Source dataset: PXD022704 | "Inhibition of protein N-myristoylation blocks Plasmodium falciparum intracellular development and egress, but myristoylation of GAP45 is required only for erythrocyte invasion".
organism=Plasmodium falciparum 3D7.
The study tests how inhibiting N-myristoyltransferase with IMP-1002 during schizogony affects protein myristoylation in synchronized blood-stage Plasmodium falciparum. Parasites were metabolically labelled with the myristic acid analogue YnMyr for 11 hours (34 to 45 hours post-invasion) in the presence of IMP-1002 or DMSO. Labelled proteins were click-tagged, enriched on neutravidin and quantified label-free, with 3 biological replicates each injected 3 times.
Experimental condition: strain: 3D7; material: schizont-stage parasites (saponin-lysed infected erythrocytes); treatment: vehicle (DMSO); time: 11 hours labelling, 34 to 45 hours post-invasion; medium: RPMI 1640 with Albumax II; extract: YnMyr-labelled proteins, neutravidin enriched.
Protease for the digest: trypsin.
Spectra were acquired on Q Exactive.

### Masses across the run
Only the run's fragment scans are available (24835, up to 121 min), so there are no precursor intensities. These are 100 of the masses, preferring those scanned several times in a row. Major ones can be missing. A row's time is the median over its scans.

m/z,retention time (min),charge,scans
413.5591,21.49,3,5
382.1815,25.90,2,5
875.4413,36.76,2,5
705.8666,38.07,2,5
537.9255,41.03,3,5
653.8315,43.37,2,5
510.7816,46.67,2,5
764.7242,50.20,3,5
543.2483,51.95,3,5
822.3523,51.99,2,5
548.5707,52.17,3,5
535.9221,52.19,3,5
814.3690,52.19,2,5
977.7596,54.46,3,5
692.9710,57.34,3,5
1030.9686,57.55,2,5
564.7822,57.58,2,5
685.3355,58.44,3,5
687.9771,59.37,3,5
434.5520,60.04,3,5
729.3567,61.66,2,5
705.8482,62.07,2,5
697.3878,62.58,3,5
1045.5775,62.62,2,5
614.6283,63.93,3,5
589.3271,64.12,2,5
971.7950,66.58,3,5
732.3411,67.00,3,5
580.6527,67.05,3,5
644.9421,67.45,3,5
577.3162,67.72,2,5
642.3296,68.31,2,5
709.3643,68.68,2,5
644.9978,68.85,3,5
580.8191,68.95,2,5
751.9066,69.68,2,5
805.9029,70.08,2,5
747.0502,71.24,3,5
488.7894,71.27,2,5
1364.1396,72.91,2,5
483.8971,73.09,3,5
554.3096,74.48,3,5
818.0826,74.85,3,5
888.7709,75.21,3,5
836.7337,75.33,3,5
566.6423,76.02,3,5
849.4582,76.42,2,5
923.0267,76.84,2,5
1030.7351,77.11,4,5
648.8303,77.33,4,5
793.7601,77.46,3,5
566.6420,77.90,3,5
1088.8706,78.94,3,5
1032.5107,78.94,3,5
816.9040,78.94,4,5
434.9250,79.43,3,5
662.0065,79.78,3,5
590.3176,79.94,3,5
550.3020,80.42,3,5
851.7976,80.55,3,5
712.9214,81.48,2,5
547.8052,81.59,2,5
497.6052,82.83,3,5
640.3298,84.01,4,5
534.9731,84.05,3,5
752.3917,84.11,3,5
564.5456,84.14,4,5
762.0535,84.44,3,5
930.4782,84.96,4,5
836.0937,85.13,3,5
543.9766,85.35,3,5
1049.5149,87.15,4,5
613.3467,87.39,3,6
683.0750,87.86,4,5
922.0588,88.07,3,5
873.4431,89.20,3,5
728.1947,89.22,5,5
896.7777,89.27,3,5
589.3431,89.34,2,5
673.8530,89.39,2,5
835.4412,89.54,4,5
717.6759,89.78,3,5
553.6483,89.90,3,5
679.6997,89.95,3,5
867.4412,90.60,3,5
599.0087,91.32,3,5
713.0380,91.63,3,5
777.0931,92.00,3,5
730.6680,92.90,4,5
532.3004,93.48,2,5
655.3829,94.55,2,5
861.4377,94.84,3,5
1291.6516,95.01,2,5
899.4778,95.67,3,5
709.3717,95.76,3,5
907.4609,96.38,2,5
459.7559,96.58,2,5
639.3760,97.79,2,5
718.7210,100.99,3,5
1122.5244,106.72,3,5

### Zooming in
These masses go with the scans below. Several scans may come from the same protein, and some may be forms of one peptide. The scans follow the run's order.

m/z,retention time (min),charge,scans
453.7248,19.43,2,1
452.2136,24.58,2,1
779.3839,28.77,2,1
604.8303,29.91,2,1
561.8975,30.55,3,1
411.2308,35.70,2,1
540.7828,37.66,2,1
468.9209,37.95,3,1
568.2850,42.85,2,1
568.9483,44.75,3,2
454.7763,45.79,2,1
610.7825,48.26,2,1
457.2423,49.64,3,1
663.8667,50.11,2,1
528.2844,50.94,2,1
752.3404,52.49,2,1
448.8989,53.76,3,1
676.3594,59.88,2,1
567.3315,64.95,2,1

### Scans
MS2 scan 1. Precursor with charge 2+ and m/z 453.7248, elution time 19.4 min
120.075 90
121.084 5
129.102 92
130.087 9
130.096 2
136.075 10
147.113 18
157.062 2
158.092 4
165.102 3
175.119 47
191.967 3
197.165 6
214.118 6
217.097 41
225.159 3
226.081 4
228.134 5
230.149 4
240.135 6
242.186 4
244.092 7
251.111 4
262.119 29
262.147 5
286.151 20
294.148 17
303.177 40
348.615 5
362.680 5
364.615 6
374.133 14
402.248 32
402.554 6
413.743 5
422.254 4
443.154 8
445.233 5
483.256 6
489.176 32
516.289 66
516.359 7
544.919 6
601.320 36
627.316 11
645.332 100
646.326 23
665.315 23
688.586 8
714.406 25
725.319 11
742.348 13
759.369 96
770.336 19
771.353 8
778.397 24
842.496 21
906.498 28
Labelled peaks: 158.092 is y1-17; 175.119 is y1; 214.118 is int(NV); 226.081 is int(NE-18); 228.134 is int(VQ); 244.092 is int(NE); 262.119 is b2; 286.151 is y2-17; 303.177 is y2; 374.133 is b3-17; 402.248 is y3; 516.289 is y4; 627.316 is y5-18; 645.332 is y5; 742.348 is y6-17; 759.369 is y6
Assignment: FNENVQR - 0.99
From: Sel1 repeat-containing protein, putative (PF3D7_0204100, Q9TY98)

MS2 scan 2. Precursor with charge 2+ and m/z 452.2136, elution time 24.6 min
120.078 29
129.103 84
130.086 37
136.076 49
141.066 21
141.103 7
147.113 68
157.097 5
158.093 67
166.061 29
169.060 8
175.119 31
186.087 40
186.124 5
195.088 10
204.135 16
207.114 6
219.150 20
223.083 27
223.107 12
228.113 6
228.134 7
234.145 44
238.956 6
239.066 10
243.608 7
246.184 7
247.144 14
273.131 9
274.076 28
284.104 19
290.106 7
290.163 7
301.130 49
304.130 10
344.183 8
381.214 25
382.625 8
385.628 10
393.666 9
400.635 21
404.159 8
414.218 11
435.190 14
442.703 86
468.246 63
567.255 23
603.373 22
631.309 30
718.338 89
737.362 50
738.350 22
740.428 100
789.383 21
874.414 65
Labelled peaks: 129.103 is y1-18; 130.086 is y1-17; 136.076 is immonium Y; 147.113 is y1; 158.093 is a2; 169.060 is b2-17; 186.087 is b2; 234.145 is y2; 381.214 is y3; 468.246 is y4; 631.309 is y5; 718.338 is y6; 789.383 is y7
Assignment: NASYSFSK - 0.99
From: Sel1 repeat-containing protein, putative (PF3D7_0204100, Q9TY98)

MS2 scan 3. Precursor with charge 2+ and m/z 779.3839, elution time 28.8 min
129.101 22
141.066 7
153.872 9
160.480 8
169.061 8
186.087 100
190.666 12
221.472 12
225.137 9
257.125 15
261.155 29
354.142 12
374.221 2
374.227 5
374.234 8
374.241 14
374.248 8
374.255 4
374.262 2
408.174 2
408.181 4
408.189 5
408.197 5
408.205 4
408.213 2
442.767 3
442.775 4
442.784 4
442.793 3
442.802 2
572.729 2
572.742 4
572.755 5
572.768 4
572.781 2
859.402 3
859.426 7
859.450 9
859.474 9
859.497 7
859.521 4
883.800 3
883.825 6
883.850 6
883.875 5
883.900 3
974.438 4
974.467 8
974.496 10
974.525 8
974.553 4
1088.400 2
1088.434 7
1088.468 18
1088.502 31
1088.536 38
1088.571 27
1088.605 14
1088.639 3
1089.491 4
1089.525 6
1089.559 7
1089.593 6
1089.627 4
Labelled peaks: 129.101 is y1-18; 169.061 is b2-17; 186.087 is b2; 257.125 is b3; 261.155 is y2; 354.142 is b4-17; 374.241 is y3; 859.474 is y8; 974.496 is y9; 1088.536 is y10
Assignment: ANANVNDNANSVLNK - 0.99
From: Sel1 repeat-containing protein, putative (PF3D7_0204100, Q9TY98)

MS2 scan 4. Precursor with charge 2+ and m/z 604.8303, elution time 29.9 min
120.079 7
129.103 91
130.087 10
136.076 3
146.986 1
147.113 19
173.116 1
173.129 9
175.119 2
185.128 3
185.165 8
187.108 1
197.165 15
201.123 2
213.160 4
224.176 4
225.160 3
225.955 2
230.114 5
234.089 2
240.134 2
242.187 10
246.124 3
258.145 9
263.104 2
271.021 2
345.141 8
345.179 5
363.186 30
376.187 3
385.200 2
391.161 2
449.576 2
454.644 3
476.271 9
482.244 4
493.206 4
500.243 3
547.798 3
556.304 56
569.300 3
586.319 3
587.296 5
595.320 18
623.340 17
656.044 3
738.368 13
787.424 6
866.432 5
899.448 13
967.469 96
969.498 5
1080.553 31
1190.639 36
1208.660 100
Labelled peaks: 120.079 is immonium F; 129.103 is y1-18; 130.087 is y1-17; 147.113 is y1; 224.176 is b2-18; 225.160 is b2-17; 242.187 is b2; 258.145 is y2-18; 345.141 is int(TQD); 345.179 is y3-18; 363.186 is y3; 376.187 is int(DFI); 391.161 is int(QDF); 476.271 is y4; 569.300 is b5-17; 586.319 is b5; 623.340 is y5; 738.368 is y6; 866.432 is y7; 967.469 is y8; 1080.553 is y9; 1208.660 is precursor
Assignment: KITQDFISEK - 0.99
From: Signal peptidase complex subunit 2 (SPC25, Q9NFA0)

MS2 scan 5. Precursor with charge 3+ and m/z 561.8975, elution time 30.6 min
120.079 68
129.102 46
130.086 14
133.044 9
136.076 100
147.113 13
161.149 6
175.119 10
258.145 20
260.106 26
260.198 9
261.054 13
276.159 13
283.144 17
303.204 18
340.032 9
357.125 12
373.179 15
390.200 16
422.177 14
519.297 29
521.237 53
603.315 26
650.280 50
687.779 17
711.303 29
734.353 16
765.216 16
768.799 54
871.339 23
Labelled peaks: 120.079 is immonium F; 129.102 is y1-18; 130.086 is y1-17; 133.044 is immonium C(cam); 136.076 is immonium Y; 147.113 is y1; 258.145 is y2-18; 276.159 is y2; 283.144 is a2; 373.179 is y3-17; 390.200 is y3; 521.237 is y4; 650.280 is y5; 711.303 is b5; 768.799 is y11^2+; 871.339 is b6
Assignment: FYREDC[+57.0215]YEMNEK - 0.99
From: NLI interacting factor-like phosphatase, putative (PF3D7_0515900, Q8I3U9)

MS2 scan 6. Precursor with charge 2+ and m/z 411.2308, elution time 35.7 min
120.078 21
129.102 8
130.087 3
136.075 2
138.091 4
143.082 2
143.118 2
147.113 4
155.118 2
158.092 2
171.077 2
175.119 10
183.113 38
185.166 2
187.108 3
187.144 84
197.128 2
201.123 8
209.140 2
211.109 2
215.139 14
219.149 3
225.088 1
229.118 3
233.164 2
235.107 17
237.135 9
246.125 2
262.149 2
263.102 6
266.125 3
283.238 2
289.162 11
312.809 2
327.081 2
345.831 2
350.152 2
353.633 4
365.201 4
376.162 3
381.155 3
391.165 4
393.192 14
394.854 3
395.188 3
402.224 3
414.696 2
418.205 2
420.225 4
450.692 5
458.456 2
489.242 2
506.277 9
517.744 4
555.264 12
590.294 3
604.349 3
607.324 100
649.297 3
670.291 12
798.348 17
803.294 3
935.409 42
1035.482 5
Labelled peaks: 158.092 is y1-17; 175.119 is y1; 187.144 is a2; 197.128 is b2-18; 215.139 is b2; 262.149 is y2; 376.162 is y3-17; 393.192 is y3; 402.224 is precursor-18^2+; 506.277 is y4; 590.294 is y5-17; 607.324 is y5
Assignment: TITLMSR - 0.90
From: NAD(P)-binding protein, putative (PF3D7_0409500, C0H4A1)
Likely co-fragmented peptide: EVLDFVHQDHENR/4 at m/z 410.20, with 229.118 is b2; 289.162 is y2; 418.205 is y3; 555.264 is y4; 670.291 is y5; 798.348 is y6; 935.409 is y7

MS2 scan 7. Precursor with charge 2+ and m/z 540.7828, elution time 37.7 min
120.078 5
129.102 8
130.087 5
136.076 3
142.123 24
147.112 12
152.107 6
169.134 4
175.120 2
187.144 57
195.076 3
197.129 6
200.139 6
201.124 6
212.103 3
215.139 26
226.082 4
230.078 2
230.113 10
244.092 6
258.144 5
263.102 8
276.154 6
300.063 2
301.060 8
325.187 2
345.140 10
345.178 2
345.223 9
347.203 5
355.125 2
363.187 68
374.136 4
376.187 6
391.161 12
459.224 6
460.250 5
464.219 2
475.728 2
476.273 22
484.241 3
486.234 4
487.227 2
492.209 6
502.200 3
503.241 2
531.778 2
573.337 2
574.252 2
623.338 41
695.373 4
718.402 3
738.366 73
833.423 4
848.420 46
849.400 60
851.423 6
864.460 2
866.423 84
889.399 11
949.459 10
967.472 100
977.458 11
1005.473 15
Against scan 4, this peptide measures about 128.10 Da lighter. Shared peaks include that scan's y1, y3, y4, y5, y6, y7 and y8.
Labelled peaks: 129.102 is y1-18; 130.087 is y1-17; 147.112 is y1; 187.144 is a2; 197.129 is b2-18; 201.124 is int(IS); 212.103 is int(TQ-18); 215.139 is b2; 230.113 is int(TQ); 244.092 is int(QD); 258.144 is y2-18; 263.102 is int(DF); 276.154 is y2; 325.187 is b3-18; 345.140 is int(TQD); 345.178 is y3-18; 363.187 is y3; 376.187 is int(DFI); 391.161 is int(QDF); 475.728 is y8-17^2+; 476.273 is y4; 484.241 is y8^2+; 492.209 is int(TQDF); 531.778 is precursor-18^2+; 623.338 is y5; 738.366 is y6; 848.420 is y7-18; 849.400 is y7-17; 866.423 is y7; 949.459 is y8-18; 967.472 is y8
Assignment: ITQDFISEK - 0.99
From: Signal peptidase complex subunit 2 (SPC25, Q9NFA0)

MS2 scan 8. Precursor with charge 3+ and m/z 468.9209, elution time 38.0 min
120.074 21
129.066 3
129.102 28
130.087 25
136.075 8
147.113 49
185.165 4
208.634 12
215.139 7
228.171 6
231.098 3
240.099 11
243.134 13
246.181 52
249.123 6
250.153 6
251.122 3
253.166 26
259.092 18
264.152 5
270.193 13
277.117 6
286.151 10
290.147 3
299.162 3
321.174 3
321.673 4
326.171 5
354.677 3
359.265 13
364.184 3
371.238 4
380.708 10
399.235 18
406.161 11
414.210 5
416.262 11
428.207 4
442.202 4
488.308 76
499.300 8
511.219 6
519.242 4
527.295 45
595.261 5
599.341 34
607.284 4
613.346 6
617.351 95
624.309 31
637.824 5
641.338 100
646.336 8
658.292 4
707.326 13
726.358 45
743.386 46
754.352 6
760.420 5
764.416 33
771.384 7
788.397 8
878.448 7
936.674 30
Labelled peaks: 129.102 is y1-18; 130.087 is y1-17; 147.113 is y1; 215.139 is int(EI-28); 228.171 is y2-18; 231.098 is int(EE-28); 243.134 is int(EI); 246.181 is y2; 249.123 is int(FE-28); 253.166 is b2-17; 259.092 is int(EE); 264.152 is b4^2+; 270.193 is b2; 277.117 is int(FE); 286.151 is int(RE); 321.174 is b5^2+; 359.265 is y3; 371.238 is a3; 399.235 is b3; 406.161 is int(FEE); 414.210 is int(REQ); 488.308 is y4; 499.300 is a4; 519.242 is int(FEEI); 527.295 is b4; 599.341 is y5-18; 613.346 is a5; 617.351 is y5; 624.309 is b5-17; 637.824 is y10-17^2+; 641.338 is b5; 646.336 is y10^2+; 764.416 is y6; 771.384 is b6-17
Assignment: IREQNFEEIVK - 0.99
From: Signal peptidase complex subunit 2 (SPC25, Q9NFA0)

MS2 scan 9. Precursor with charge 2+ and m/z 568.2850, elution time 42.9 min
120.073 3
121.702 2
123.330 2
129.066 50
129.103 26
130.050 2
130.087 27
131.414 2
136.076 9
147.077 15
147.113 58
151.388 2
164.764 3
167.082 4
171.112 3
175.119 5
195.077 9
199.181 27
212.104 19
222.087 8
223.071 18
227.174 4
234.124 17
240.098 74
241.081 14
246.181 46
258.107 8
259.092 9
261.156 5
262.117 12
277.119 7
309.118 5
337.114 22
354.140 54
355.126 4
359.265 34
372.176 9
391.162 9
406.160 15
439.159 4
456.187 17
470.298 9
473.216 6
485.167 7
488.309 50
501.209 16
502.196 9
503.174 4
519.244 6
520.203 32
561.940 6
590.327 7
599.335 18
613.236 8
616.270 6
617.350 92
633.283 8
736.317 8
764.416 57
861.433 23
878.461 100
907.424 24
Compared with scan 8, the neutral mass is about 269.19 Da lighter. The peaks in common include that scan's y1, y2, y3, y4, y5 and y6. Shifted by that mass: that scan's b4 to 258.107 (b2 here).
Labelled peaks: 129.103 is y1-18; 130.087 is y1-17; 147.113 is y1; 234.124 is int(NF-28); 240.098 is b2-18; 241.081 is b2-17; 246.181 is y2; 258.107 is b2; 259.092 is int(EE); 262.117 is int(NF); 277.119 is int(FE); 354.140 is b3-18; 355.126 is b3-17; 359.265 is y3; 372.176 is int(EEI); 391.162 is int(NFE); 406.160 is int(FEE); 470.298 is y4-18; 488.309 is y4; 501.209 is b4-18; 502.196 is b4-17; 519.244 is int(FEEI); 520.203 is int(NFEE); 599.335 is y5-18; 617.350 is y5; 764.416 is y6; 861.433 is y7-17; 878.461 is y7
Assignment: EQNFEEIVK - 0.99
From: Signal peptidase complex subunit 2 (SPC25, Q9NFA0)

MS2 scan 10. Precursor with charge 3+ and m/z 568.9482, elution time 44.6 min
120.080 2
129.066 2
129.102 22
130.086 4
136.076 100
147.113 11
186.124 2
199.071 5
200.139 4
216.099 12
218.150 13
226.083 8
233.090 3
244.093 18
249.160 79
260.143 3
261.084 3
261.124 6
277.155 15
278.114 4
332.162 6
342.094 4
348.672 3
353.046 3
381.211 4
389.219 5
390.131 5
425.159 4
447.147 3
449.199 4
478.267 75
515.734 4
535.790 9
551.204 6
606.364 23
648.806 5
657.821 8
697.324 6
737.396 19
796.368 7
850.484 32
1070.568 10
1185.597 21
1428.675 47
Labelled peaks: 129.102 is y1-18; 130.086 is y1-17; 136.076 is immonium Y; 147.113 is y1; 200.139 is y2-18; 216.099 is int(NE-28); 218.150 is y2; 226.083 is int(NE-18); 244.093 is int(NE); 249.160 is a2; 260.143 is int(MK); 261.124 is int(PY); 277.155 is b2; 278.114 is int(YN); 332.162 is int(PYA); 381.211 is y3; 389.219 is int(KPY); 478.267 is y4; 535.790 is y9^2+; 606.364 is y5; 648.806 is y11-18^2+; 657.821 is y11^2+; 737.396 is y6; 796.368 is y13^2+; 850.484 is y7; 1070.568 is y9; 1185.597 is y10; 1428.675 is y12
Assignment: LYNEN[+0.9840]GYLMKPYAK - 0.99
From: Signal peptidase complex subunit 2 (SPC25, Q9NFA0)

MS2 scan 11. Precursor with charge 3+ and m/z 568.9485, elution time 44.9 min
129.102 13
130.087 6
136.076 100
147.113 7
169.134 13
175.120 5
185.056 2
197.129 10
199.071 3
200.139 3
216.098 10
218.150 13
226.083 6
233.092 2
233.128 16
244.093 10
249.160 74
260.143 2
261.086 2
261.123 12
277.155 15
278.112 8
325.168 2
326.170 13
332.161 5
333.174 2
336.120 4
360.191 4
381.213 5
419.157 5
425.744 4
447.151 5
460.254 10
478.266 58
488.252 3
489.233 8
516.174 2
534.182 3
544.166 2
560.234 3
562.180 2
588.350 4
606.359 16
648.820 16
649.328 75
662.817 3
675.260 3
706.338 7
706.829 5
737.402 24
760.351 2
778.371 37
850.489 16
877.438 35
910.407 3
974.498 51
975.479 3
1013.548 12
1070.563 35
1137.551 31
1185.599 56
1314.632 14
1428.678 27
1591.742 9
Same precursor as scan 10 and at about the same time. Recurring here: scan 10's y3, y4, y5, y6, y7, y9, y10 and y12.
Labelled peaks: 129.102 is y1-18; 130.087 is y1-17; 136.076 is immonium Y; 147.113 is y1; 200.139 is y2-18; 216.098 is int(NE-28); 218.150 is y2; 226.083 is int(NE-18); 233.128 is int(PY-28); 244.093 is int(NE); 249.160 is a2; 260.143 is int(MK); 261.123 is int(PY); 277.155 is b2; 278.112 is int(YN); 332.161 is int(PYA); 336.120 is int(N[+0.9840]GY); 381.213 is y3; 425.744 is y7^2+; 460.254 is y4-18; 478.266 is y4; 606.359 is y5; 648.820 is y11-18^2+; 662.817 is b11^2+; 675.260 is b6-17; 706.338 is y12-17^2+; 737.402 is y6; 850.489 is y7; 1013.548 is y8; 1070.563 is y9; 1185.599 is y10; 1314.632 is y11; 1428.678 is y12; 1591.742 is y13
Assignment: LYNEN[+0.9840]GYLMKPYAK - 0.95
From: Signal peptidase complex subunit 2 (SPC25, Q9NFA0)

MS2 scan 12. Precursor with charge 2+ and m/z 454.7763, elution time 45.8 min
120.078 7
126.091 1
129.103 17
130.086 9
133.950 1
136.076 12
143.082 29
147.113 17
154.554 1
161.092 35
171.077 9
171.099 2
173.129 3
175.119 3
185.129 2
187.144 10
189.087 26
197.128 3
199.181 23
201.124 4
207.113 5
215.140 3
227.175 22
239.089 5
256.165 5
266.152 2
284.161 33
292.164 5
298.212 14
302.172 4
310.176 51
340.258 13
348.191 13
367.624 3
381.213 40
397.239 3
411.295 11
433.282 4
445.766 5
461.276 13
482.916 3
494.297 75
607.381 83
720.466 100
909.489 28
Labelled peaks: 129.103 is y1-18; 130.086 is y1-17; 136.076 is immonium Y; 147.113 is y1; 161.092 is a2; 171.077 is b2-18; 185.129 is int(LA); 187.144 is int(TL-28); 189.087 is b2; 197.128 is int(TL-18); 199.181 is int(LI-28); 215.140 is int(TL); 227.175 is int(LI); 284.161 is b3-18; 292.164 is y2-18; 298.212 is int(ILA); 302.172 is b3; 310.176 is y2; 340.258 is int(LIL); 348.191 is int(LAY); 381.213 is y3; 411.295 is int(LILA); 445.766 is precursor-18^2+; 461.276 is int(ILAY); 494.297 is y4; 607.381 is y5; 720.466 is y6
Assignment: STLILAYK - 0.99
From: Signal peptidase complex subunit 2 (SPC25, Q9NFA0)

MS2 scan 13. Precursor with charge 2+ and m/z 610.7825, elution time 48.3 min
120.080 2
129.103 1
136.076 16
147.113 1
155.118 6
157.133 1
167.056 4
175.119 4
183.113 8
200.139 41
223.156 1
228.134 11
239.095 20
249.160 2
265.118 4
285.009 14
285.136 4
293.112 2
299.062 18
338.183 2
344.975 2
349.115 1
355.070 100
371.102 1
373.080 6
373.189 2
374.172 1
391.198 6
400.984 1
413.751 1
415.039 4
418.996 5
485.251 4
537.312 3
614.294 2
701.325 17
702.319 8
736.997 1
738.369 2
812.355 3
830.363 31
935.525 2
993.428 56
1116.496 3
Labelled peaks: 120.080 is immonium F; 136.076 is immonium Y; 175.119 is y1; 200.139 is a2; 228.134 is b2; 265.118 is int(YE-28); 293.112 is int(YE); 338.183 is y2; 373.189 is b3-18; 374.172 is b3-17; 391.198 is b3; 485.251 is y3; 614.294 is y4; 701.325 is y5; 812.355 is y6-18; 830.363 is y6; 993.428 is y7
Assignment: NLYESEFYR - 0.99
From: Sel1 repeat-containing protein, putative (PF3D7_0204100, Q9TY98)

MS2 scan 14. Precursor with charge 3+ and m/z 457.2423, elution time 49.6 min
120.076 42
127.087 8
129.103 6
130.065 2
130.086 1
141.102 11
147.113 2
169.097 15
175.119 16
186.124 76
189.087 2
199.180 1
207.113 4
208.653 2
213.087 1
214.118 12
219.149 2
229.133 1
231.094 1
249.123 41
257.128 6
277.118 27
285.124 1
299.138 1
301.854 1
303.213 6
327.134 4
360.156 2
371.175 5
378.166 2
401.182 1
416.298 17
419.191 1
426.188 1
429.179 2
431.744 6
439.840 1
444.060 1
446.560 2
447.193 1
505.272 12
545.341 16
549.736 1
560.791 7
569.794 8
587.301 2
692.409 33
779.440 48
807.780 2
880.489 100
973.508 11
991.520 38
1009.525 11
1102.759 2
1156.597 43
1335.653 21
Labelled peaks: 175.119 is y1; 186.124 is a2; 189.087 is int(TS); 208.653 is y3^2+; 214.118 is b2; 249.123 is int(FE-28); 277.118 is int(FE); 303.213 is y2; 360.156 is int(FET-18); 378.166 is int(FET); 416.298 is y3; 431.744 is y7-18^2+; 505.272 is y8^2+; 545.341 is y4; 569.794 is y9-18^2+; 692.409 is y5; 779.440 is y6; 880.489 is y7; 991.520 is y8-18; 1009.525 is y8; 1156.597 is y9
Assignment: NVFETSFELKR - 0.99
From: Signal peptidase complex subunit 2 (SPC25, Q9NFA0)

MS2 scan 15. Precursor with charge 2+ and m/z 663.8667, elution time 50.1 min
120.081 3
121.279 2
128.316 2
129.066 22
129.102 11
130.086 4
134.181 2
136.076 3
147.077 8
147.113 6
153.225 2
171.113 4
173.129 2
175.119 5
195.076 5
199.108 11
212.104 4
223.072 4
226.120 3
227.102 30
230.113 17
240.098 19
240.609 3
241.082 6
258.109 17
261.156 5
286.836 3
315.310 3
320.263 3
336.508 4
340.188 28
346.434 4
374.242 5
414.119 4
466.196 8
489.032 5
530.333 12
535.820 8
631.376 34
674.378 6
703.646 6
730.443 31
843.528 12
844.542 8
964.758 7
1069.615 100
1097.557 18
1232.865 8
Labelled peaks: 129.102 is y1-18; 130.086 is y1-17; 147.113 is y1; 199.108 is int(PE-28); 226.120 is int(QP); 227.102 is int(PE); 230.113 is a2; 240.098 is b2-18; 241.082 is b2-17; 258.109 is b2; 261.156 is y2; 340.188 is int(PEI); 374.242 is y3; 466.196 is b4-18; 530.333 is y5; 631.376 is y6; 730.443 is y7; 843.528 is y8; 1069.615 is y10
Assignment: EQPEIVTGVLNK - 0.99
From: Golgi apparatus membrane protein TVP23 homolog (PF3D7_1458900, Q8IKP2)

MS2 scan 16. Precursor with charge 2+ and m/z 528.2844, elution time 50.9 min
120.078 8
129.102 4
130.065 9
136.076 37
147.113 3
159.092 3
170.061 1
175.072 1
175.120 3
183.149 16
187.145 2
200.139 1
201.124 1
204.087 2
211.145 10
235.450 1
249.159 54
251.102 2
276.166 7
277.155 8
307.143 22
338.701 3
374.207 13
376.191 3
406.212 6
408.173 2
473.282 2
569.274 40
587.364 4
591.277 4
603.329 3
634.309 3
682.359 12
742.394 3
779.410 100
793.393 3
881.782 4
Labelled peaks: 129.102 is y1-18; 136.076 is immonium Y; 147.113 is y1; 183.149 is int(LP-28); 211.145 is int(LP); 249.159 is a2; 277.155 is b2; 307.143 is y2; 374.207 is b3; 406.212 is y3; 569.274 is y4; 682.359 is y5; 779.410 is y6
Assignment: YLPLYVC[+57.0215]K - 0.99
From: NLI interacting factor-like phosphatase, putative (PF3D7_0515900, Q8I3U9)

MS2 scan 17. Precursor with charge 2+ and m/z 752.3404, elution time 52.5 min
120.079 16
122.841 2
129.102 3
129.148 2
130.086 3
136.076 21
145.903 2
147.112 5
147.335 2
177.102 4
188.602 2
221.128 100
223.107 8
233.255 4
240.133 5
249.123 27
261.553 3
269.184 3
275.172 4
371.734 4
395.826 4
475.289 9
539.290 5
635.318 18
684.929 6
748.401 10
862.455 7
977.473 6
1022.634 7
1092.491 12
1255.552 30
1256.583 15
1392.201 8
Labelled peaks: 120.079 is immonium F; 129.102 is y1-18; 130.086 is y1-17; 136.076 is immonium Y; 147.112 is y1; 221.128 is a2; 249.123 is b2; 275.172 is y2; 475.289 is y4; 635.318 is y5; 748.401 is y6; 862.455 is y7; 977.473 is y8; 1092.491 is y9; 1255.552 is y10
Assignment: TFYDDNLC[+57.0215]SLQK - 0.99
From: Sel1 repeat-containing protein, putative (PF3D7_0204100, Q9TY98)

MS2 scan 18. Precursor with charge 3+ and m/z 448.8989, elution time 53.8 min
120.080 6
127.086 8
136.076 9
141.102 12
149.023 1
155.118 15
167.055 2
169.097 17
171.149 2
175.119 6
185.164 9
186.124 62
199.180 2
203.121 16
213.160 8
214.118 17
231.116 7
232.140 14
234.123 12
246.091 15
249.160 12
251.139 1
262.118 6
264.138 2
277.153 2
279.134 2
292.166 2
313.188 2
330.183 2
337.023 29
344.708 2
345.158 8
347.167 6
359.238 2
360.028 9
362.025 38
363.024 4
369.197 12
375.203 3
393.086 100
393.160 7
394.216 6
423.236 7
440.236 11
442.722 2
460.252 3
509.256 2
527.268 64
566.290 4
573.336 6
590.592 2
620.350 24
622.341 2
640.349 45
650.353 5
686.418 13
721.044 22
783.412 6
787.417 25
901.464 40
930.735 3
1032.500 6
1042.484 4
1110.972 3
Labelled peaks: 120.080 is immonium F; 175.119 is y1; 186.124 is a2; 203.121 is int(VM-28); 214.118 is b2; 231.116 is int(VM); 232.140 is y2; 234.123 is int(NF-28); 246.091 is int(MN); 262.118 is int(NF); 264.138 is y5^2+; 313.188 is b3; 330.183 is int(VVM); 345.158 is int(VMN); 369.197 is y3; 375.203 is int(NFL); 393.160 is int(MNF); 394.216 is y7^2+; 440.236 is y4; 442.722 is y8-17^2+; 509.256 is y5-18; 527.268 is y5; 566.290 is y10^2+; 622.341 is y6-18; 640.349 is y6; 787.417 is y7; 901.464 is y8; 1032.500 is y9
Assignment: NVVMNFLSAHGR - 0.99
From: Signal peptidase complex subunit 2 (SPC25, Q9NFA0)

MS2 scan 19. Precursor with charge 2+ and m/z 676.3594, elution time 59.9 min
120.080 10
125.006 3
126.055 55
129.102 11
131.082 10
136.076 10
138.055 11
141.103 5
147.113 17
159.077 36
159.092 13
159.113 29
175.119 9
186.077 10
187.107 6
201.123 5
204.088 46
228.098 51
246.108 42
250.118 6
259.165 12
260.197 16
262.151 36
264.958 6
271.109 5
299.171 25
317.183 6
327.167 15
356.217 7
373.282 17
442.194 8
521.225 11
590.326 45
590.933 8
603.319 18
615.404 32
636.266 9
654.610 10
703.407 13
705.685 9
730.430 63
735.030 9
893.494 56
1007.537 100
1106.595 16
Labelled peaks: 129.102 is y1-18; 131.082 is a2; 136.076 is immonium Y; 147.113 is y1; 159.077 is b2; 159.113 is int(SV-28); 187.107 is int(SV); 228.098 is b3-18; 246.108 is b3; 260.197 is y2; 327.167 is b4-18; 356.217 is int(LEI); 373.282 is y3; 442.194 is b5-17; 521.225 is int(YDLE); 615.404 is y5; 730.430 is y6; 893.494 is y7; 1007.537 is y8; 1106.595 is y9
Assignment: TGSVNYDLEILK - 0.99
From: Mitochondrial import inner membrane translocase subunit TIM23, putative (PF3D7_1356200, Q8IDE0)

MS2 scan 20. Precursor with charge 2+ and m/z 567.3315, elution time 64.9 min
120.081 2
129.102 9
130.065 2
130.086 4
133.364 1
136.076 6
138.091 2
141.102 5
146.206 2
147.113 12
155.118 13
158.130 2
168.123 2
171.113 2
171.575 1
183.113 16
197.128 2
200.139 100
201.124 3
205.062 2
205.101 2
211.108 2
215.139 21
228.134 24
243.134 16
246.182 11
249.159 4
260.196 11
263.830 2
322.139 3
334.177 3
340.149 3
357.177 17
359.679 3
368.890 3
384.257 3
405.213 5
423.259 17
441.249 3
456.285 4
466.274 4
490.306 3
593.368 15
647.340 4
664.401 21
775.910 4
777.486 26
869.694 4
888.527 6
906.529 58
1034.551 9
Labelled peaks: 129.102 is y1-18; 130.086 is y1-17; 136.076 is immonium Y; 147.113 is y1; 171.113 is int(GI); 200.139 is a2; 211.108 is b2-17; 215.139 is int(IE-28); 228.134 is b2; 243.134 is int(IE); 260.196 is y2; 334.177 is int(GIY); 340.149 is b3-17; 357.177 is b3; 405.213 is int(AGIY); 423.259 is y3; 593.368 is y5; 664.401 is y6; 777.486 is y7; 888.527 is y8-18; 906.529 is y8
Assignment: NIELAGIYLK - 0.99
From: Sel1 repeat-containing protein, putative (PF3D7_0204100, Q9TY98)

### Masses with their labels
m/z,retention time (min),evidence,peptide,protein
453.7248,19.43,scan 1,FNENVQR,"Sel1 repeat-containing protein, putative (Q9TY98)"
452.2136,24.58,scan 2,NASYSFSK,"Sel1 repeat-containing protein, putative (Q9TY98)"
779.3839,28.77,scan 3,ANANVNDNANSVLNK,"Sel1 repeat-containing protein, putative (Q9TY98)"
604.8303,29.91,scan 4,KITQDFISEK,SPC25
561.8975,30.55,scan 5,FYREDC[+57.0215]YEMNEK,"NLI interacting factor-like phosphatase, putative (Q8I3U9)"
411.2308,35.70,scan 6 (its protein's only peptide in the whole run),TITLMSR,"NAD(P)-binding protein, putative (C0H4A1) (rests on one peptide)"
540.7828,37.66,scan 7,ITQDFISEK,SPC25
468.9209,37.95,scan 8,IREQNFEEIVK,SPC25
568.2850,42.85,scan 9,EQNFEEIVK,SPC25
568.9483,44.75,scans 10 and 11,LYNEN[+0.9840]GYLMKPYAK,SPC25
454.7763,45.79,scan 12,STLILAYK,SPC25
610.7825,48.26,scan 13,NLYESEFYR,"Sel1 repeat-containing protein, putative (Q9TY98)"
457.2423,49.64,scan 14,NVFETSFELKR,SPC25
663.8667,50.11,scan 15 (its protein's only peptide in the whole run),EQPEIVTGVLNK,Golgi apparatus membrane protein TVP23 homolog (Q8IKP2) (rests on one peptide)
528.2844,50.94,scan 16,YLPLYVC[+57.0215]K,"NLI interacting factor-like phosphatase, putative (Q8I3U9)"
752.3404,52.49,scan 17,TFYDDNLC[+57.0215]SLQK,"Sel1 repeat-containing protein, putative (Q9TY98)"
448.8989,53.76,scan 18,NVVMNFLSAHGR,SPC25
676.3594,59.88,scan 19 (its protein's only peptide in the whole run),TGSVNYDLEILK,"Mitochondrial import inner membrane translocase subunit TIM23, putative (Q8IDE0) (rests on one peptide)"
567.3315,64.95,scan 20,NIELAGIYLK,"Sel1 repeat-containing protein, putative (Q9TY98)"

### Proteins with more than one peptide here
- Scans 1, 2, 3, 13, 17 and 20: 6 peptides of Sel1 repeat-containing protein, putative (PF3D7_0204100, Q9TY98). These scans cover residues 1466-1475, 1722-1729, 1809-1815, 1888-1902, 2063-2071 and 2236-2247 of its 2295 residues.
- Scans 4, 7, 8, 9, 10, 11, 12, 14 and 18: 8 peptides of Signal peptidase complex subunit 2 (SPC25, Q9NFA0). These scans cover residues 26-46, 126-133 and 137-173 of its 179 residues.
- Scans 5 and 16: 2 peptides of NLI interacting factor-like phosphatase, putative (PF3D7_0515900, Q8I3U9). These scans cover residues 91-98 and 143-154 of its 328 residues.